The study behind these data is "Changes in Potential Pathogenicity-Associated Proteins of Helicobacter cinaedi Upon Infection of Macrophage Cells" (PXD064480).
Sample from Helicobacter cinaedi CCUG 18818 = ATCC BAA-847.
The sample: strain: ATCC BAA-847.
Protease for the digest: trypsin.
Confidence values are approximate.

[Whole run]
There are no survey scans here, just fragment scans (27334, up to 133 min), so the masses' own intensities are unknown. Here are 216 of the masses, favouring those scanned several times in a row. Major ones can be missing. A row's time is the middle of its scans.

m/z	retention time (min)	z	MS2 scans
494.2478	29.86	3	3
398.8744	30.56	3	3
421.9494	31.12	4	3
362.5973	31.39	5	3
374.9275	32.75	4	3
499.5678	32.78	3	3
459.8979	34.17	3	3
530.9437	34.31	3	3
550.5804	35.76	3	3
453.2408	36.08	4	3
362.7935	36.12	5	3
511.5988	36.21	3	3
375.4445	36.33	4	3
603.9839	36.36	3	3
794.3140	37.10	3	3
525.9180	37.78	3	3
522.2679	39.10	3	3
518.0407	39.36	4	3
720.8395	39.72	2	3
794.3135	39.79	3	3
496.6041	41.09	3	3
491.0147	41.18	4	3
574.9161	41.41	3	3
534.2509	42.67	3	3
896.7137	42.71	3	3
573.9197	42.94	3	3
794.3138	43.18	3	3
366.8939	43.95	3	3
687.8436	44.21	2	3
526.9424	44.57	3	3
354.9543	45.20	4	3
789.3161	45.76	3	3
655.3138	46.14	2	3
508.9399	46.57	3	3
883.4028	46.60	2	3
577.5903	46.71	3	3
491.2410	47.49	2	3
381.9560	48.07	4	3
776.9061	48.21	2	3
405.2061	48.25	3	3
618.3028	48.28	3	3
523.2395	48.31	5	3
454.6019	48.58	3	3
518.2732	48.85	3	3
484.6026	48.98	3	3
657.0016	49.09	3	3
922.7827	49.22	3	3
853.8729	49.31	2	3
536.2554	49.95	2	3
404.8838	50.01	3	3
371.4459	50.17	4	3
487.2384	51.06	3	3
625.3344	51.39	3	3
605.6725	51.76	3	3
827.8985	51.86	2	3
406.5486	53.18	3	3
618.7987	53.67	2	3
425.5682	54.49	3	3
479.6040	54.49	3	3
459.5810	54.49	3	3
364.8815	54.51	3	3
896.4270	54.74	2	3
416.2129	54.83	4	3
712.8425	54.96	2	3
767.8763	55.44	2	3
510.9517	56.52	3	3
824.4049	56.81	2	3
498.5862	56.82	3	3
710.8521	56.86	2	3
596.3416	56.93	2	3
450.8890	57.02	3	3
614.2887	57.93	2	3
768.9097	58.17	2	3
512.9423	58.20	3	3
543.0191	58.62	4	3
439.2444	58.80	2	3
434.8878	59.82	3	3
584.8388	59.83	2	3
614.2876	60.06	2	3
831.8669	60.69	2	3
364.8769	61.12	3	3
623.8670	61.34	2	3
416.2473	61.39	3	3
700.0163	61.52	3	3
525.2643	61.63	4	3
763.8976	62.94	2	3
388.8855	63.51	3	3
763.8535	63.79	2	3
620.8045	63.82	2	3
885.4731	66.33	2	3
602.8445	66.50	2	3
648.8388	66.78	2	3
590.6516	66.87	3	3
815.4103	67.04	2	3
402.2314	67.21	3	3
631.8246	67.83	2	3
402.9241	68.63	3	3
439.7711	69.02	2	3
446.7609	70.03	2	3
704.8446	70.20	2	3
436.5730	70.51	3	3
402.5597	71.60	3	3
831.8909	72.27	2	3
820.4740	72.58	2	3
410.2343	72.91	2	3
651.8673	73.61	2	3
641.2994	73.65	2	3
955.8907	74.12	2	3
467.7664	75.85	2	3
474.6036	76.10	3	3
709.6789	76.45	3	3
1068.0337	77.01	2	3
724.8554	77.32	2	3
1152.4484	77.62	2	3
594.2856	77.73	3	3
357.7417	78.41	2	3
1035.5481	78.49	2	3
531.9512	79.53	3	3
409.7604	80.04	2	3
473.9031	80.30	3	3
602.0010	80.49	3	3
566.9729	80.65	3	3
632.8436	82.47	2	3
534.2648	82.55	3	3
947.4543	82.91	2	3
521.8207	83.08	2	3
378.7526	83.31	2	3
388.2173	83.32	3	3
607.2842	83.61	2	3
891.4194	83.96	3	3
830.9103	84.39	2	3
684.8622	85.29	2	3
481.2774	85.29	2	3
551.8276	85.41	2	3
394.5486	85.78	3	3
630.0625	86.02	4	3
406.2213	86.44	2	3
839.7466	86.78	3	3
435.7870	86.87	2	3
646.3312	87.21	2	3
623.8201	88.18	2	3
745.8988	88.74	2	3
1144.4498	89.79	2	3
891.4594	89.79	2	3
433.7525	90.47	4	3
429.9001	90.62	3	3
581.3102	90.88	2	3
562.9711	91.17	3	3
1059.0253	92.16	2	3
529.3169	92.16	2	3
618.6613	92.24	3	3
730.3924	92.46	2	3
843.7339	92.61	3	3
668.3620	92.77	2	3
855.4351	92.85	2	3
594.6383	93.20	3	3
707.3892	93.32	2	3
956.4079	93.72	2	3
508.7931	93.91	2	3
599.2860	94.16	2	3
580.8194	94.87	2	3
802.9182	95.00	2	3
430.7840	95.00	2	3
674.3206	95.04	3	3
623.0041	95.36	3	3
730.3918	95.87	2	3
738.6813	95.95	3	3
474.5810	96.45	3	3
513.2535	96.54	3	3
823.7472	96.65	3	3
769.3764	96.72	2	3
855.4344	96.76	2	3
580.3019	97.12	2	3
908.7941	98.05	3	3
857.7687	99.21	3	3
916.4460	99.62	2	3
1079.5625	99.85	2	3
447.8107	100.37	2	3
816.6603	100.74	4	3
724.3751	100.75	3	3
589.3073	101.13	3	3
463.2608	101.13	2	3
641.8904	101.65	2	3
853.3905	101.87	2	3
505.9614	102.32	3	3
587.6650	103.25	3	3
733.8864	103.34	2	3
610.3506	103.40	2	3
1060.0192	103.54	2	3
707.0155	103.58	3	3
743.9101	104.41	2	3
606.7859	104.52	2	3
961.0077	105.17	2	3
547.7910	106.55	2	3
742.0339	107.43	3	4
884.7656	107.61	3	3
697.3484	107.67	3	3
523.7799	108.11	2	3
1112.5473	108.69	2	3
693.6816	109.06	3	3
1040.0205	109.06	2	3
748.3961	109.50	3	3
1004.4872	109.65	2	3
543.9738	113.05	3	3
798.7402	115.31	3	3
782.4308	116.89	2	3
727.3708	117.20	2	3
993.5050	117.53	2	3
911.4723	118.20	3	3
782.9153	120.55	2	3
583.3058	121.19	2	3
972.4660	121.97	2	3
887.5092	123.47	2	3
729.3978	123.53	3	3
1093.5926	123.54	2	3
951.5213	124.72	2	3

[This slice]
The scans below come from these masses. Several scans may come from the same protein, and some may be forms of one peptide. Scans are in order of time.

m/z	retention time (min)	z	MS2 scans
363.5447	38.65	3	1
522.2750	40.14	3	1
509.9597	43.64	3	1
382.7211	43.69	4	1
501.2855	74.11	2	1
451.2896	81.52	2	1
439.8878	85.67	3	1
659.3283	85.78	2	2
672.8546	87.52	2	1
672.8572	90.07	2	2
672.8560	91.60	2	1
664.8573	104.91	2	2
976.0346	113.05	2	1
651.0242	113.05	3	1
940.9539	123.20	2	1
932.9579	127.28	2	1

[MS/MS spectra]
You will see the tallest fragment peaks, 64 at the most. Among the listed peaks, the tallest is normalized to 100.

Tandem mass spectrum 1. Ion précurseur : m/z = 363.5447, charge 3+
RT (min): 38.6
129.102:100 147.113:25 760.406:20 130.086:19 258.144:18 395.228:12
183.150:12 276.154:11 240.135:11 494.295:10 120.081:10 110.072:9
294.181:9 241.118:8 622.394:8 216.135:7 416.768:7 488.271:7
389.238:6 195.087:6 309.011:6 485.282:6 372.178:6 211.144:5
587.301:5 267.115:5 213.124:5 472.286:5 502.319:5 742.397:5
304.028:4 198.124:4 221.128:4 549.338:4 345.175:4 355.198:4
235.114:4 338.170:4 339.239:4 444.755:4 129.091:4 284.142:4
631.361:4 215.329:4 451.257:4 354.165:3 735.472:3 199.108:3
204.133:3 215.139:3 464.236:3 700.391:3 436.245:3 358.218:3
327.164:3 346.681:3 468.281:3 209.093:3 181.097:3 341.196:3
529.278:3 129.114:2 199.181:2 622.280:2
Peak identities:
mz,ion
147.11,y1
276.15,y2
389.24,y3
502.32,y4
631.36,y5
760.41,y6
444.76,y7^2
488.27,y8^2
587.30,b5
700.39,b6
129.10,y1-H2O
130.09,y1-NH3
258.14,y2-H2O
742.40,y6-H2O
436.25,y7-NH3^2
327.16,int SKE-H2O
345.18,int SKE
354.17,int EEL-H2O
372.18,int EEL
Proposed sequence: LSKEELIEK
Posterior probability: 99%
Close rivals: none found
Probable co-eluting peptide: KEPIKVTFK, 3+, precursor 363.89. Ions: y2 294.18, b3 355.20, y3 395.23, b4 468.28, y4 494.30, y5 622.39, y6 735.47

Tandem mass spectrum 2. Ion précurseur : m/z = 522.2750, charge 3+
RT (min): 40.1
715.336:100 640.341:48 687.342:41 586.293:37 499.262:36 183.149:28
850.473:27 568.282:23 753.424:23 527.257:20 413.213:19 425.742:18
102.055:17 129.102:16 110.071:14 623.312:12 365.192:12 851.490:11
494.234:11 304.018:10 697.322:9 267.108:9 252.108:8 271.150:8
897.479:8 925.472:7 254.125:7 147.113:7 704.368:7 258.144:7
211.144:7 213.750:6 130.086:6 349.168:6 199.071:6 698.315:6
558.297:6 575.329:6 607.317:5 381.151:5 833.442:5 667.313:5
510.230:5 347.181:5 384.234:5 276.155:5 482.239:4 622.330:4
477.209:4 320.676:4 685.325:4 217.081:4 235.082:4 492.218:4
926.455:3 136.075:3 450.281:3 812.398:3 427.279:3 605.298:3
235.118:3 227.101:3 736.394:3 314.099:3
Peak identities:
mz,ion
147.11,y1
276.16,y2
413.21,y3
527.26,y4
640.34,y5
320.68,y5^2
753.42,y6
850.47,y7
425.74,y7^2
271.15,b2
384.23,b3
499.26,b4
586.29,b5
715.34,b6
925.47,b8
129.10,y1-H2O
130.09,y1-NH3
258.14,y2-H2O
510.23,y4-NH3
622.33,y5-H2O
623.31,y5-NH3
736.39,y6-NH3
833.44,y7-NH3
254.13,b2-NH3
482.24,b4-NH3
568.28,b5-H2O
697.32,b6-H2O
698.32,b6-NH3
349.17,b6-H2O^2
558.30,a5
687.34,a6
897.48,a8
183.15,int PI-CO
199.07,int SE-H2O
211.14,int PI
217.08,int SE
227.10,int EP
252.11,int NH
267.11,int HE
365.19,int LNH
381.15,int NHE
494.23,int LNHE
575.33,int PILNH
704.37,int PILNHE
102.06,imm. E
110.07,imm. H
Proposed sequence: NRIDSEPILNHEK
Posterior probability: 99%
Close rivals: none found

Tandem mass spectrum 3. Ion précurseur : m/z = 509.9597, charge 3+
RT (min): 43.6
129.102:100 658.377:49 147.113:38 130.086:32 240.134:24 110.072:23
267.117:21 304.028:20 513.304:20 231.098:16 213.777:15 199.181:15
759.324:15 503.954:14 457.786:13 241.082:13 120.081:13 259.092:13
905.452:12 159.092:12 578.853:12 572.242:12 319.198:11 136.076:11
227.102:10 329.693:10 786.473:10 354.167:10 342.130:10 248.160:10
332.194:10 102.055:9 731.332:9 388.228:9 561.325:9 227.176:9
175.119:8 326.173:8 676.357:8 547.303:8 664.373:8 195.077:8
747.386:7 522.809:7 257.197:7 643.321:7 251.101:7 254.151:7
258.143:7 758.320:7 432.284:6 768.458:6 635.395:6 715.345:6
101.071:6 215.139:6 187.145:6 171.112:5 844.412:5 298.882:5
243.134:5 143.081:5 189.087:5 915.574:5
Peak identities:
mz,ion
147.11,y1
248.16,y2
319.20,y3
432.28,y4
561.33,y5
658.38,y6
329.69,y6^2
786.47,y7
457.79,y8^2
578.85,y10^2
635.40,y11^2
259.09,b2
129.10,y1-H2O
130.09,y1-NH3
768.46,y7-H2O
513.30,y9-H2O^2
241.08,b2-H2O
354.17,b3-H2O
102.06,a1
231.10,a2
503.95,prec-H2O^3
Proposed sequence: EELIEKKPELATK
Posterior probability: 99%
Close rivals: none found

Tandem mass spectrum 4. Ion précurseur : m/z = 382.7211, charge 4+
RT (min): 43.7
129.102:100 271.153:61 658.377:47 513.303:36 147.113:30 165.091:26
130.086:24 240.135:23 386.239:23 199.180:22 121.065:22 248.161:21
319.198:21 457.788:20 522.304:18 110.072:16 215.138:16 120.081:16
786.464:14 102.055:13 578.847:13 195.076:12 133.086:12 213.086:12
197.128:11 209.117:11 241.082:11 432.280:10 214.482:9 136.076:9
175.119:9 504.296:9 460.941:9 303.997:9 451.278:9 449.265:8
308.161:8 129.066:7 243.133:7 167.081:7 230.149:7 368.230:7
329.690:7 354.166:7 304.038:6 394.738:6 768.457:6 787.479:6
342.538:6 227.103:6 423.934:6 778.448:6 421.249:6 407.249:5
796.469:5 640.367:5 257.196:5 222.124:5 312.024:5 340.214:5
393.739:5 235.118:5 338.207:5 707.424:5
The same neutral mass as scan 3, in a different charge state and at about the same time. Shared peaks include scan 3's y2, y3, y4, y6, y6^2, y7, y8^2 and y10^2.
Peak identities:
mz,ion
147.11,y1
248.16,y2
319.20,y3
432.28,y4
658.38,y6
329.69,y6^2
786.46,y7
393.74,y7^2
457.79,y8^2
522.30,y9^2
578.85,y10^2
386.24,y10^3
423.93,y11^3
129.10,y1-H2O
130.09,y1-NH3
230.15,y2-H2O
640.37,y6-H2O
768.46,y7-H2O
449.27,y8-NH3^2
513.30,y9-H2O^2
241.08,b2-H2O
354.17,b3-H2O
102.06,a1
Proposed sequence: EELIEKKPELATK
Posterior probability: 99%
Close rivals: none found

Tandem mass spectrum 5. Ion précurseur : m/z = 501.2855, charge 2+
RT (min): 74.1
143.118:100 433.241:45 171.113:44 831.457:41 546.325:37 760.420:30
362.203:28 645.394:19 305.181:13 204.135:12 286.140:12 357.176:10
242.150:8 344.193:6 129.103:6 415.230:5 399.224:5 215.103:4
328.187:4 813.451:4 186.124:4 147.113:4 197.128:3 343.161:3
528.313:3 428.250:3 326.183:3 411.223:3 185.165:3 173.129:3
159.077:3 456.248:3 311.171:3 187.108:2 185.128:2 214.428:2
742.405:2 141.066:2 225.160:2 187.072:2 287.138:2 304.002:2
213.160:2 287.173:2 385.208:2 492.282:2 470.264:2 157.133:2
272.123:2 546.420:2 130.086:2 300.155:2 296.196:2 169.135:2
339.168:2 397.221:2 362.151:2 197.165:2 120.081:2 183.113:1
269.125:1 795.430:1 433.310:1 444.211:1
Peak identities:
mz,ion
147.11,y1
204.14,y2
305.18,y3
362.20,y4
433.24,y5
546.33,y6
645.39,y7
760.42,y8
831.46,y9
171.11,b2
242.15,b3
357.18,b4
456.25,b5
129.10,y1-H2O
130.09,y1-NH3
186.12,y2-H2O
187.11,y2-NH3
287.17,y3-H2O
344.19,y4-H2O
415.23,y5-H2O
528.31,y6-H2O
742.41,y8-H2O
813.45,y9-H2O
339.17,b4-H2O
143.12,a2
428.25,a5
492.28,prec-H2O^2
141.07,int GT-H2O
157.13,int LA-CO
159.08,int GT
185.13,int LA
185.17,int VI-CO
187.07,int AD
213.16,int VI
215.10,int DV
286.14,int ADV
287.14,int AGTG
300.16,int LAD
328.19,int DVI
399.22,int LADV
Proposed sequence: GLADVIAGTGK
Posterior probability: 99%
Close rivals: none found

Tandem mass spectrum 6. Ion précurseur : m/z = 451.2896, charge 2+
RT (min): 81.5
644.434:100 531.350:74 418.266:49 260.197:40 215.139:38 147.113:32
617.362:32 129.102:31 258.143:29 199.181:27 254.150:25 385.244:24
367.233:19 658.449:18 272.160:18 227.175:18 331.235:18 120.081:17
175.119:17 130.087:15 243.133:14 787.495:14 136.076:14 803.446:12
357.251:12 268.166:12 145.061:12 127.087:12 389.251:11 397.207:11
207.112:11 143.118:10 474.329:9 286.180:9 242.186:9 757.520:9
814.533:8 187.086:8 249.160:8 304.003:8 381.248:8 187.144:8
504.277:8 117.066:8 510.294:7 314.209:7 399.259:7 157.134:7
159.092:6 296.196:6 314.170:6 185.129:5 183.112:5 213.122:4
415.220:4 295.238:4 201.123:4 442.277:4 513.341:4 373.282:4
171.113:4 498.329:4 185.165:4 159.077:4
Peak identities:
mz,ion
147.11,y1
331.24,y3
418.27,y4
531.35,y5
644.43,y6
171.11,b2
258.14,b3
129.10,y1-H2O
130.09,y1-NH3
201.12,y2-NH3
314.21,y3-NH3
513.34,y5-H2O
143.12,a2
254.15,int ASL-H2O
272.16,int ASL
385.24,int ASLL
Proposed sequence: VASLLSLAK
Posterior probability: 98%
Close rivals: none found
Probable co-eluting peptide: VWLDTIR, 2+, precursor 451.76. Ions: y1 175.12, y3 389.25, y4 504.28, y5 617.36, y6 803.45

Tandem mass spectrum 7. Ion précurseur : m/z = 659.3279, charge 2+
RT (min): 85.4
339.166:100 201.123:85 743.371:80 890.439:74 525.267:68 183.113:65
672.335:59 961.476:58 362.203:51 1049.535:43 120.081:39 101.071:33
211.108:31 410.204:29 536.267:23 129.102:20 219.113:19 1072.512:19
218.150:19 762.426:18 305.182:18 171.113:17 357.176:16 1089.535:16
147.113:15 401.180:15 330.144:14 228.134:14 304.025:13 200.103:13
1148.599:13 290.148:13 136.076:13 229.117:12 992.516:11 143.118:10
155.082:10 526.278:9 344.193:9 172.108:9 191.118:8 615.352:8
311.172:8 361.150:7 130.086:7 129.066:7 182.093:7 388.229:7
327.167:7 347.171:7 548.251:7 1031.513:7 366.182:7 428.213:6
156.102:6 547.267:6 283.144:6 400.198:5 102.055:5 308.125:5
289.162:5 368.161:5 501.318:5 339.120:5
Peak identities:
mz,ion
147.11,y1
218.15,y2
305.18,y3
362.20,y4
525.27,y5
672.34,y6
743.37,y7
890.44,y8
961.48,y9
1089.54,y10
229.12,b2
357.18,b3
428.21,b4
129.10,y1-H2O
130.09,y1-NH3
344.19,y4-H2O
1072.51,y10-NH3
536.27,y10-H2O^2
211.11,b2-H2O
339.17,b3-H2O
410.20,b4-H2O
102.06,a1
201.12,a2
172.11,int QA-CO
191.12,int AF-CO
200.10,int QA
219.11,int AF
228.13,int VQ
290.15,int AFA
308.13,int YGS
347.17,int QAF
366.18,int FAF
368.16,int FYG
101.07,imm. Q
120.08,imm. F
136.08,imm. Y
Proposed sequence: EVQAFAFYGSAK
Posterior probability: 99%
Close rivals: none found
Probable co-eluting peptide: VAVGTEFNLVNR, 2+, precursor 659.86. Ions: b2 171.11, y2 289.16, y3 388.23, y5 615.35, y6 762.43, y8 992.52, y9 1049.54, y10 1148.60

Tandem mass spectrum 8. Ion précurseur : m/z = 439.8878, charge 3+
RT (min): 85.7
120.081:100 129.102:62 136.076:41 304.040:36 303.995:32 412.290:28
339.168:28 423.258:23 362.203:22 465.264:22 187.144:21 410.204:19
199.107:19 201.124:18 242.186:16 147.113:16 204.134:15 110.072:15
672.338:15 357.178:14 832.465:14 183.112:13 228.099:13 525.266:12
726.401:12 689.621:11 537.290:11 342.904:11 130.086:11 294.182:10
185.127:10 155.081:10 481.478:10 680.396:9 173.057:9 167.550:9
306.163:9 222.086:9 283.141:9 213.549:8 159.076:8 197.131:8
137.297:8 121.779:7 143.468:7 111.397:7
The same neutral mass as scan 7, in a different charge state and at about the same time. Recurring here: that scan's b3, y1, y4, y5 and y6.
Peak identities:
mz,ion
147.11,y1
362.20,y4
525.27,y5
672.34,y6
357.18,b3
129.10,y1-H2O
130.09,y1-NH3
339.17,b3-H2O
410.20,b4-H2O
201.12,a2
120.08,imm. F
136.08,imm. Y
Proposed sequence: EVQAFAFYGSAK
Posterior probability: 90%
Close rivals: none found

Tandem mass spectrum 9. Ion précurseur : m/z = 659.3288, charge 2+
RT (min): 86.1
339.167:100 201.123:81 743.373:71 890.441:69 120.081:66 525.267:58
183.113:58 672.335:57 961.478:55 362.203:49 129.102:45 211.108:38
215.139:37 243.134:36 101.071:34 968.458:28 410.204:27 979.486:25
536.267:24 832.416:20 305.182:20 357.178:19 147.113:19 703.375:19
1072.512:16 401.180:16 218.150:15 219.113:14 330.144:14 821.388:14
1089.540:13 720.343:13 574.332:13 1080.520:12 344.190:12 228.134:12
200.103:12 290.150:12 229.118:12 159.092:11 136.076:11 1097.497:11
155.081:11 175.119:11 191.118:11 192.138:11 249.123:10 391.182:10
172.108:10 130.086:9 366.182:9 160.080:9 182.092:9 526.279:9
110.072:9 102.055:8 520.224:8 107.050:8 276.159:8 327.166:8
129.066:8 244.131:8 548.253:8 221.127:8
The same neutral mass as scan 8, at another charge and at about the same time. Shared peaks include that scan's b3, y1, y4, y5 and y6.
Peak identities:
mz,ion
147.11,y1
218.15,y2
305.18,y3
362.20,y4
525.27,y5
672.34,y6
743.37,y7
890.44,y8
961.48,y9
1089.54,y10
229.12,b2
357.18,b3
129.10,y1-H2O
130.09,y1-NH3
344.19,y4-H2O
1072.51,y10-NH3
536.27,y10-H2O^2
211.11,b2-H2O
339.17,b3-H2O
410.20,b4-H2O
102.06,a1
201.12,a2
172.11,int QA-CO
191.12,int AF-CO
200.10,int QA
219.11,int AF
228.13,int VQ
290.15,int AFA
366.18,int FAF
101.07,imm. Q
120.08,imm. F
136.08,imm. Y
Proposed sequence: EVQAFAFYGSAK
Posterior probability: 99%
Close rivals: none found

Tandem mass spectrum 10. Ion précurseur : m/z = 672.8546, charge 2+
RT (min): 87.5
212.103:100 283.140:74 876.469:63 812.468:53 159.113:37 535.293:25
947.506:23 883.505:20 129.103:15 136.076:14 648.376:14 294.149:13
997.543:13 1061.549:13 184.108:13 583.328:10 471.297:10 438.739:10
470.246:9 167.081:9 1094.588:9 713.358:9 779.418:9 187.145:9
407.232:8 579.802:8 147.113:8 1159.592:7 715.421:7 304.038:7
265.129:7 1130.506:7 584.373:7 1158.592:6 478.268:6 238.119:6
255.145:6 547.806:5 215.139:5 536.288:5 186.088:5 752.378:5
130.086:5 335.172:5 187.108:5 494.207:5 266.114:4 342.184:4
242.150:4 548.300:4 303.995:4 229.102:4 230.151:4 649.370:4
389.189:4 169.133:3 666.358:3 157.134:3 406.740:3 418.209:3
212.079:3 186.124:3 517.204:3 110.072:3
Peak identities:
mz,ion
147.11,y1
294.15,y2
407.23,y3
478.27,y4
535.29,y5
648.38,y6
779.42,y7
876.47,y8
438.74,y8^2
947.51,y9
1061.55,y10
1158.59,y11
579.80,y11^2
187.11,b2
129.10,y1-H2O
130.09,y1-NH3
230.15,y2-CH4SO
584.37,y6-CH4SO
715.42,y7-CH4SO
812.47,y8-CH4SO
406.74,y8-CH4SO^2
883.51,y9-CH4SO
547.81,y11-CH4SO^2
159.11,a2
242.15,int LGA
283.14,int PNA
342.18,int PML
389.19,int GALM(ox)
470.25,int PMLGA
583.33,int PMLGAL
1159.59,y11 isotope
Proposed sequence: SVPNAPMLGALM(ox)K
Posterior probability: 99%
Close rivals: none found

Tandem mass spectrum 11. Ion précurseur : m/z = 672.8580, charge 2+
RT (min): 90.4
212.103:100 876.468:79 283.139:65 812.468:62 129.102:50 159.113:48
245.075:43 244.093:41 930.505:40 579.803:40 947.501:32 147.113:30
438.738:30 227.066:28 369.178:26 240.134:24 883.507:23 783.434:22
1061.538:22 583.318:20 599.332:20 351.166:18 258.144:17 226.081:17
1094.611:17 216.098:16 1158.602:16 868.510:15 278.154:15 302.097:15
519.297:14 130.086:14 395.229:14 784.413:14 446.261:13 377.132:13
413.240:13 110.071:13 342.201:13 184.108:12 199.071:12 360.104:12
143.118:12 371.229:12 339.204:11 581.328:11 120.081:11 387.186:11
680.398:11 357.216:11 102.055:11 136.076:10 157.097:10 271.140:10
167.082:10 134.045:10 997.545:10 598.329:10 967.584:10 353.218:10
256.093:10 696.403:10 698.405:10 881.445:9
The same precursor as scan 10, but 3 min later. A modification may sit on another residue here, which would move the fragments between the two sites. The peaks in common include that scan's y1, y8, y8^2, y9, y11 and y11^2.
Peak identities:
mz,ion
147.11,y1
278.15,y2
519.30,y5
876.47,y8
438.74,y8^2
947.50,y9
1158.60,y11
579.80,y11^2
129.10,y1-H2O
130.09,y1-NH3
812.47,y8-CH4SO
883.51,y9-CH4SO
997.55,y10-CH4SO
159.11,a2
283.14,int PNA
Proposed sequence: SVPNAPM(ox)LGALMK
Posterior probability: 90%
Close rivals: none found

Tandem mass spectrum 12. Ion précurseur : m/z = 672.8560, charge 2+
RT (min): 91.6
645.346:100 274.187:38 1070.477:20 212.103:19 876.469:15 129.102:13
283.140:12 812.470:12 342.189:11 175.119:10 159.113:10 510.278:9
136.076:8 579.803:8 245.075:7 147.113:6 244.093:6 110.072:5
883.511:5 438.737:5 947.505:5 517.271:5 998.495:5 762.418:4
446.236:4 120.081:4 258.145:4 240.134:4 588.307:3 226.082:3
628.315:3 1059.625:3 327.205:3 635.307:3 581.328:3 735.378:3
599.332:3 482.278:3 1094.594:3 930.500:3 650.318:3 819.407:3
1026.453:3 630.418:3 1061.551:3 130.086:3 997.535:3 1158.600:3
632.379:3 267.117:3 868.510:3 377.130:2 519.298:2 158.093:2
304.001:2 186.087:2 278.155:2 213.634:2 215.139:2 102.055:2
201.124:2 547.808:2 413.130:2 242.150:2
The same precursor as scan 10, but 4 min later. A modification may sit on another residue here, which would move the fragments between the two sites. Shared peaks include that scan's y1, y8, y8^2, y9, y10, y11 and y11^2.
Peak identities:
mz,ion
147.11,y1
278.16,y2
519.30,y5
632.38,y6
876.47,y8
438.74,y8^2
947.51,y9
1061.55,y10
1158.60,y11
579.80,y11^2
129.10,y1-H2O
130.09,y1-NH3
812.47,y8-CH4SO
883.51,y9-CH4SO
547.81,y11-CH4SO^2
762.42,b8-CH4SO
159.11,a2
Proposed sequence: SVPNAPM(ox)LGALMK
Posterior probability: 90%
Close rivals: none found

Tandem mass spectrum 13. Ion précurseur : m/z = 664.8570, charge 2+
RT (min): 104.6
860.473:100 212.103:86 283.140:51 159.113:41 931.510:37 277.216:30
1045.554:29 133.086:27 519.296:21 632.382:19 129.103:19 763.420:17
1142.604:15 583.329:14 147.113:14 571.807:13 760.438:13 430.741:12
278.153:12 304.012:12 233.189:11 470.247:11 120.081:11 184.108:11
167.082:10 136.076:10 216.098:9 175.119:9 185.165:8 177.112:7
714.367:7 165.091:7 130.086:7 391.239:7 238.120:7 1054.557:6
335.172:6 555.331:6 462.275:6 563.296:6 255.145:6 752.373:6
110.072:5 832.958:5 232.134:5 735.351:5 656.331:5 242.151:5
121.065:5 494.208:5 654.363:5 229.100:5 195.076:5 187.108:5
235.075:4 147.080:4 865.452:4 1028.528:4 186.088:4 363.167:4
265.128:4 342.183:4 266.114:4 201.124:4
Compared with scan 10, the neutral mass is about 16.00 Da lighter. Shared peaks include scan 10's b2 and y1. Shifted by that mass: that scan's y2 to 278.15, y3 to 391.24, y4 to 462.28, y5 to 519.30, y6 to 632.38.
Peak identities:
mz,ion
147.11,y1
278.15,y2
391.24,y3
462.28,y4
519.30,y5
632.38,y6
763.42,y7
860.47,y8
430.74,y8^2
931.51,y9
1045.55,y10
1142.60,y11
571.81,y11^2
187.11,b2
129.10,y1-H2O
130.09,y1-NH3
1028.53,y10-NH3
563.30,y11-NH3^2
159.11,a2
184.11,int PN-CO
186.09,int NA
212.10,int PN
229.10,int PM
242.15,int LGA
283.14,int PNA
342.18,int PML
583.33,int PMLGAL
Proposed sequence: SVPNAPMLGALMK
Posterior probability: 99%
Close rivals: none found

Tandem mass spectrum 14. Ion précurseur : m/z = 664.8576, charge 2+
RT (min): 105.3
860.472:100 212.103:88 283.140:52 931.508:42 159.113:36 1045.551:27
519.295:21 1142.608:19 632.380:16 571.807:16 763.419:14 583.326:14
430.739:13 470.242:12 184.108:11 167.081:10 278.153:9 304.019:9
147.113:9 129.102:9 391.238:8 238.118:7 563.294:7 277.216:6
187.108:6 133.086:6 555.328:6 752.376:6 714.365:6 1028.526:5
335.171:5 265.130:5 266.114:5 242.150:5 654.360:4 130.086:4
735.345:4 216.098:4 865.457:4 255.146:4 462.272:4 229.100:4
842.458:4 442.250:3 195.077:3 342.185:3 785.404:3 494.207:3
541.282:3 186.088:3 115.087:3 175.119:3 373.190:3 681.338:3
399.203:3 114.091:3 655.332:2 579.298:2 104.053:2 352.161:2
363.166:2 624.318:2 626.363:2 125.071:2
The same precursor as scan 13. Recurring here: scan 13's y6, y7, y8, y8^2, y9, y10, y11 and y11^2.
Peak identities:
mz,ion
147.11,y1
278.15,y2
391.24,y3
462.27,y4
519.30,y5
632.38,y6
763.42,y7
860.47,y8
430.74,y8^2
931.51,y9
1045.55,y10
1142.61,y11
571.81,y11^2
187.11,b2
129.10,y1-H2O
130.09,y1-NH3
1028.53,y10-NH3
563.29,y11-NH3^2
159.11,a2
184.11,int PN-CO
186.09,int NA
212.10,int PN
229.10,int PM
242.15,int LGA
283.14,int PNA
342.19,int PML
373.19,int MLGA
399.20,int PMLG
470.24,int PMLGA
583.33,int PMLGAL
624.32,int PNAPML
104.05,imm. M
Proposed sequence: SVPNAPMLGALMK
Posterior probability: 99%
Close rivals: none found

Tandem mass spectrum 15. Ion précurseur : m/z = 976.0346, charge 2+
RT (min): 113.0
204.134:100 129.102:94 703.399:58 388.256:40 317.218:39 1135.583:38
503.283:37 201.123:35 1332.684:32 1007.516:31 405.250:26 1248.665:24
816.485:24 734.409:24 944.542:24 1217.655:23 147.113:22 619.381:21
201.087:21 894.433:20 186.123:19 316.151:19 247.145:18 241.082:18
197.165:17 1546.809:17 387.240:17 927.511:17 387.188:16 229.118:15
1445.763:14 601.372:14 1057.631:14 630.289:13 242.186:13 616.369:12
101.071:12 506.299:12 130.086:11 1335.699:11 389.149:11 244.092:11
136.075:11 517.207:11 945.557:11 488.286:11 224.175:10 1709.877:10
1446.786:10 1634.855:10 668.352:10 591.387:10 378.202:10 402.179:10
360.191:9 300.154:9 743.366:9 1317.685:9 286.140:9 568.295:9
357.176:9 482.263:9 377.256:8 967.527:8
Peak identities:
mz,ion
147.11,y1
204.13,y2
317.22,y3
388.26,y4
503.28,y5
616.37,y6
703.40,y7
816.49,y8
944.54,y9
1057.63,y10
1217.66,y11
1332.68,y12
1445.76,y13
1546.81,y14
1709.88,y15
242.19,b2
405.25,b3
506.30,b4
619.38,b5
734.41,b6
894.43,b7
1007.52,b8
1135.58,b9
568.30,b9^2
1248.67,b10
1335.70,b11
668.35,b11^2
1634.86,b14
129.10,y1-H2O
130.09,y1-NH3
186.12,y2-H2O
927.51,y9-NH3
224.18,b2-H2O
387.24,b3-H2O
488.29,b4-H2O
601.37,b5-H2O
1317.69,b11-H2O
377.26,a3
591.39,a5
967.53,prec-NH3^2
201.12,int IS
229.12,int LD
300.15,int IDA
316.15,int SID
357.18,int DAIG
360.19,int LYT-H2O
378.20,int LYT
387.19,int SIDA
389.15,int LDC(cam)
402.18,int C(cam)IQ
517.21,int DC(cam)IQ
101.07,imm. Q
136.08,imm. Y
Proposed sequence: KLYTLDC(cam)IQISIDAIGK
Posterior probability: 99%
Close rivals: none found

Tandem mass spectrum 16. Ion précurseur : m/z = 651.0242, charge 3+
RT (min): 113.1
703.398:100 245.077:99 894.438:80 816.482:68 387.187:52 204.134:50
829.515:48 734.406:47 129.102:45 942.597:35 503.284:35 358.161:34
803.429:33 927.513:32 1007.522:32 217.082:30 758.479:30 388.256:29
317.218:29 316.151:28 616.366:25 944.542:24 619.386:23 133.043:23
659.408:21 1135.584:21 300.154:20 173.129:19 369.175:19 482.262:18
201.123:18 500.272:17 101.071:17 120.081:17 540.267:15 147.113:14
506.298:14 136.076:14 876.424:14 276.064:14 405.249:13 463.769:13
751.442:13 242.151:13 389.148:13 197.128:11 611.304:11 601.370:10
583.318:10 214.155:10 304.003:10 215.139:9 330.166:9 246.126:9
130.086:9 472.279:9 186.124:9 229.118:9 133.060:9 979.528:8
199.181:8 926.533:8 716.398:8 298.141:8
The same neutral mass as scan 15, at another charge and at about the same time. Recurring here: scan 15's y2, y3, y4, y5, y6, y7, y8 and y9.
Peak identities:
mz,ion
147.11,y1
204.13,y2
317.22,y3
388.26,y4
503.28,y5
616.37,y6
703.40,y7
816.48,y8
944.54,y9
405.25,b3
506.30,b4
619.39,b5
734.41,b6
894.44,b7
1007.52,b8
1135.58,b9
129.10,y1-H2O
130.09,y1-NH3
186.12,y2-H2O
926.53,y9-H2O
927.51,y9-NH3
463.77,y9-H2O^2
601.37,b5-H2O
716.40,b6-H2O
876.42,b7-H2O
979.53,a8
173.13,int IS-CO
197.13,int TL-H2O
201.12,int IS
214.16,int IQ-CO
215.14,int TL
229.12,int LD
242.15,int IQ
276.06,int DC(cam)
298.14,int SID-H2O
300.15,int IDA
316.15,int SID
330.17,int TLD
387.19,int SIDA
389.15,int LDC(cam)
101.07,imm. Q
133.04,imm. C(cam)
136.08,imm. Y
Proposed sequence: KLYTLDC(cam)IQISIDAIGK
Posterior probability: 99%
Close rivals: none found

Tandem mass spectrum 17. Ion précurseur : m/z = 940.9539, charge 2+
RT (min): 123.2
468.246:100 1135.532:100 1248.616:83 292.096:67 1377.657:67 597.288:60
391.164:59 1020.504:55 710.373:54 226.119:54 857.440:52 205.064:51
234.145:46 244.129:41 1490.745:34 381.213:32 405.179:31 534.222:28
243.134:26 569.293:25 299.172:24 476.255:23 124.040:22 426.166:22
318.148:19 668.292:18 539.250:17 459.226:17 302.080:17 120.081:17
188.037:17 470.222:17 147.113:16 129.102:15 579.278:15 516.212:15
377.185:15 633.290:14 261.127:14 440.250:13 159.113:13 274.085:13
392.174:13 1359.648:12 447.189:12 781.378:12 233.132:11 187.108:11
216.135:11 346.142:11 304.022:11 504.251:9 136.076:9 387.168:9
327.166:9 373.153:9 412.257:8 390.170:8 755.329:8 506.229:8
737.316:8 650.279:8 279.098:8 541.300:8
Peak identities:
mz,ion
147.11,y1
234.15,y2
381.21,y3
468.25,y4
597.29,y5
710.37,y6
857.44,y7
1020.50,y8
1135.53,y9
1248.62,y10
1377.66,y11
1490.75,y12
187.11,b2
244.13,b3
391.16,b4
504.25,b5
633.29,b6
129.10,y1-H2O
579.28,y5-H2O
1359.65,y11-H2O
226.12,b3-H2O
327.17,b4-CH4SO
373.15,b4-H2O
440.25,b5-CH4SO
569.29,b6-CH4SO
159.11,a2
216.14,a3
476.26,a5
205.06,int GM(ox)
233.13,int M(ox)L-CO
243.13,int LE
261.13,int M(ox)L
274.09,int SGM(ox)-H2O
279.10,int DY
292.10,int SGM(ox)
318.15,int GM(ox)L
390.17,int M(ox)LE
405.18,int SGM(ox)L
426.17,int DYF
447.19,int GM(ox)LE
539.25,int IDYF
120.08,imm. F
136.08,imm. Y
Proposed sequence: VSGM(ox)LEIDYFLESFSK
Posterior probability: 99%
Close rivals: none found

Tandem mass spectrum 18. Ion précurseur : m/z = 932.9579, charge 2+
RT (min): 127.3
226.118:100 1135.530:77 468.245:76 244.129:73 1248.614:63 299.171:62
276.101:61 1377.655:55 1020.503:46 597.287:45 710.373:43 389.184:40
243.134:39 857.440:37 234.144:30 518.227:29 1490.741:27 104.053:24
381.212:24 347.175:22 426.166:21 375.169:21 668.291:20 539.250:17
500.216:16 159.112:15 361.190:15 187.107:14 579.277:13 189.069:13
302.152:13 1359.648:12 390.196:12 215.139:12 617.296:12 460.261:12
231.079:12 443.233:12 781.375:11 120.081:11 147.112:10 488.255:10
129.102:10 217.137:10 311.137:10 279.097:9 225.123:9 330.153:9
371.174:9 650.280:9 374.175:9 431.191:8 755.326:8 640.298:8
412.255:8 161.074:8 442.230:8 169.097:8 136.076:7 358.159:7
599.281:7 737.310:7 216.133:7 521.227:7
Against scan 17, this peptide measures about 15.99 Da lighter. Recurring here: scan 17's y5, y6, y7, y8, y9, y10, y11 and y12. Moved by the same mass: scan 17's b4 to 375.17, b5 to 488.26, b6 to 617.30.
Peak identities:
mz,ion
147.11,y1
234.14,y2
381.21,y3
468.25,y4
597.29,y5
710.37,y6
857.44,y7
1020.50,y8
1135.53,y9
1248.61,y10
1377.66,y11
1490.74,y12
187.11,b2
244.13,b3
375.17,b4
488.26,b5
617.30,b6
129.10,y1-H2O
579.28,y5-H2O
1359.65,y11-H2O
169.10,b2-H2O
226.12,b3-H2O
599.28,b6-H2O
159.11,a2
216.13,a3
347.18,a4
460.26,a5
161.07,int GM-CO
189.07,int GM
215.14,int LE-CO
225.12,int LE-H2O
243.13,int LE
276.10,int SGM
279.10,int DY
302.15,int GML
311.14,int YF
358.16,int EID
374.18,int MLE
389.18,int SGML
426.17,int DYF
521.23,int EIDY
539.25,int IDYF
104.05,imm. M
120.08,imm. F
136.08,imm. Y
Proposed sequence: VSGMLEIDYFLESFSK
Posterior probability: 99%
Close rivals: none found

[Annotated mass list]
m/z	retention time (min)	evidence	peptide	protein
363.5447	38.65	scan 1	LSKEELIEK	Pyruvate flavodoxin oxidoreductase subunit gamma (A0AAI8QGE1)
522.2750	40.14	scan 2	NRIDSEPILNHEK	Pyruvate flavodoxin oxidoreductase subunit gamma (A0AAI8QGE1)
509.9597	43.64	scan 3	EELIEKKPELATK	Pyruvate flavodoxin oxidoreductase subunit gamma (A0AAI8QGE1)
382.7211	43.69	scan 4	EELIEKKPELATK	Pyruvate flavodoxin oxidoreductase subunit gamma (A0AAI8QGE1)
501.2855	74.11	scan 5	GLADVIAGTGK	Pyruvate flavodoxin oxidoreductase subunit gamma (A0AAI8QGE1)
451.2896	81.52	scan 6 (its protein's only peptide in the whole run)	VASLLSLAK	Uncharacterized protein (A0ABN0B7X4) (rests on one peptide)
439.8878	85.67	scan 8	EVQAFAFYGSAK	Pyruvate flavodoxin oxidoreductase subunit gamma (A0AAI8QGE1)
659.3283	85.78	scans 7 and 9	EVQAFAFYGSAK	Pyruvate flavodoxin oxidoreductase subunit gamma (A0AAI8QGE1)
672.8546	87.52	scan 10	SVPNAPMLGALM(ox)K	Pyruvate flavodoxin oxidoreductase subunit gamma (A0AAI8QGE1)
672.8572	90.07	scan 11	SVPNAPM(ox)LGALMK	Pyruvate flavodoxin oxidoreductase subunit gamma (A0AAI8QGE1)
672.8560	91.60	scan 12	SVPNAPM(ox)LGALMK	Pyruvate flavodoxin oxidoreductase subunit gamma (A0AAI8QGE1)
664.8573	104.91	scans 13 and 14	SVPNAPMLGALMK	Pyruvate flavodoxin oxidoreductase subunit gamma (A0AAI8QGE1)
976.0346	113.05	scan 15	KLYTLDC(cam)IQISIDAIGK	Pyruvate flavodoxin oxidoreductase subunit gamma (A0AAI8QGE1)
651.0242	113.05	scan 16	KLYTLDC(cam)IQISIDAIGK	Pyruvate flavodoxin oxidoreductase subunit gamma (A0AAI8QGE1)
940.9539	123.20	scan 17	VSGM(ox)LEIDYFLESFSK	Pyruvate flavodoxin oxidoreductase subunit gamma (A0AAI8QGE1)
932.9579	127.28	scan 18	VSGMLEIDYFLESFSK	Pyruvate flavodoxin oxidoreductase subunit gamma (A0AAI8QGE1)

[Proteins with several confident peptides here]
- Scans 1, 2, 3, 4, 5, 7, 8, 9, 10, 11, 12, 13, 14, 15, 16, 17 and 18: 8 peptides of Pyruvate flavodoxin oxidoreductase subunit gamma (HCBAA847_0403, A0AAI8QGE1). These scans cover residues 20-42, 51-63 and 99-160 of its 186 residues.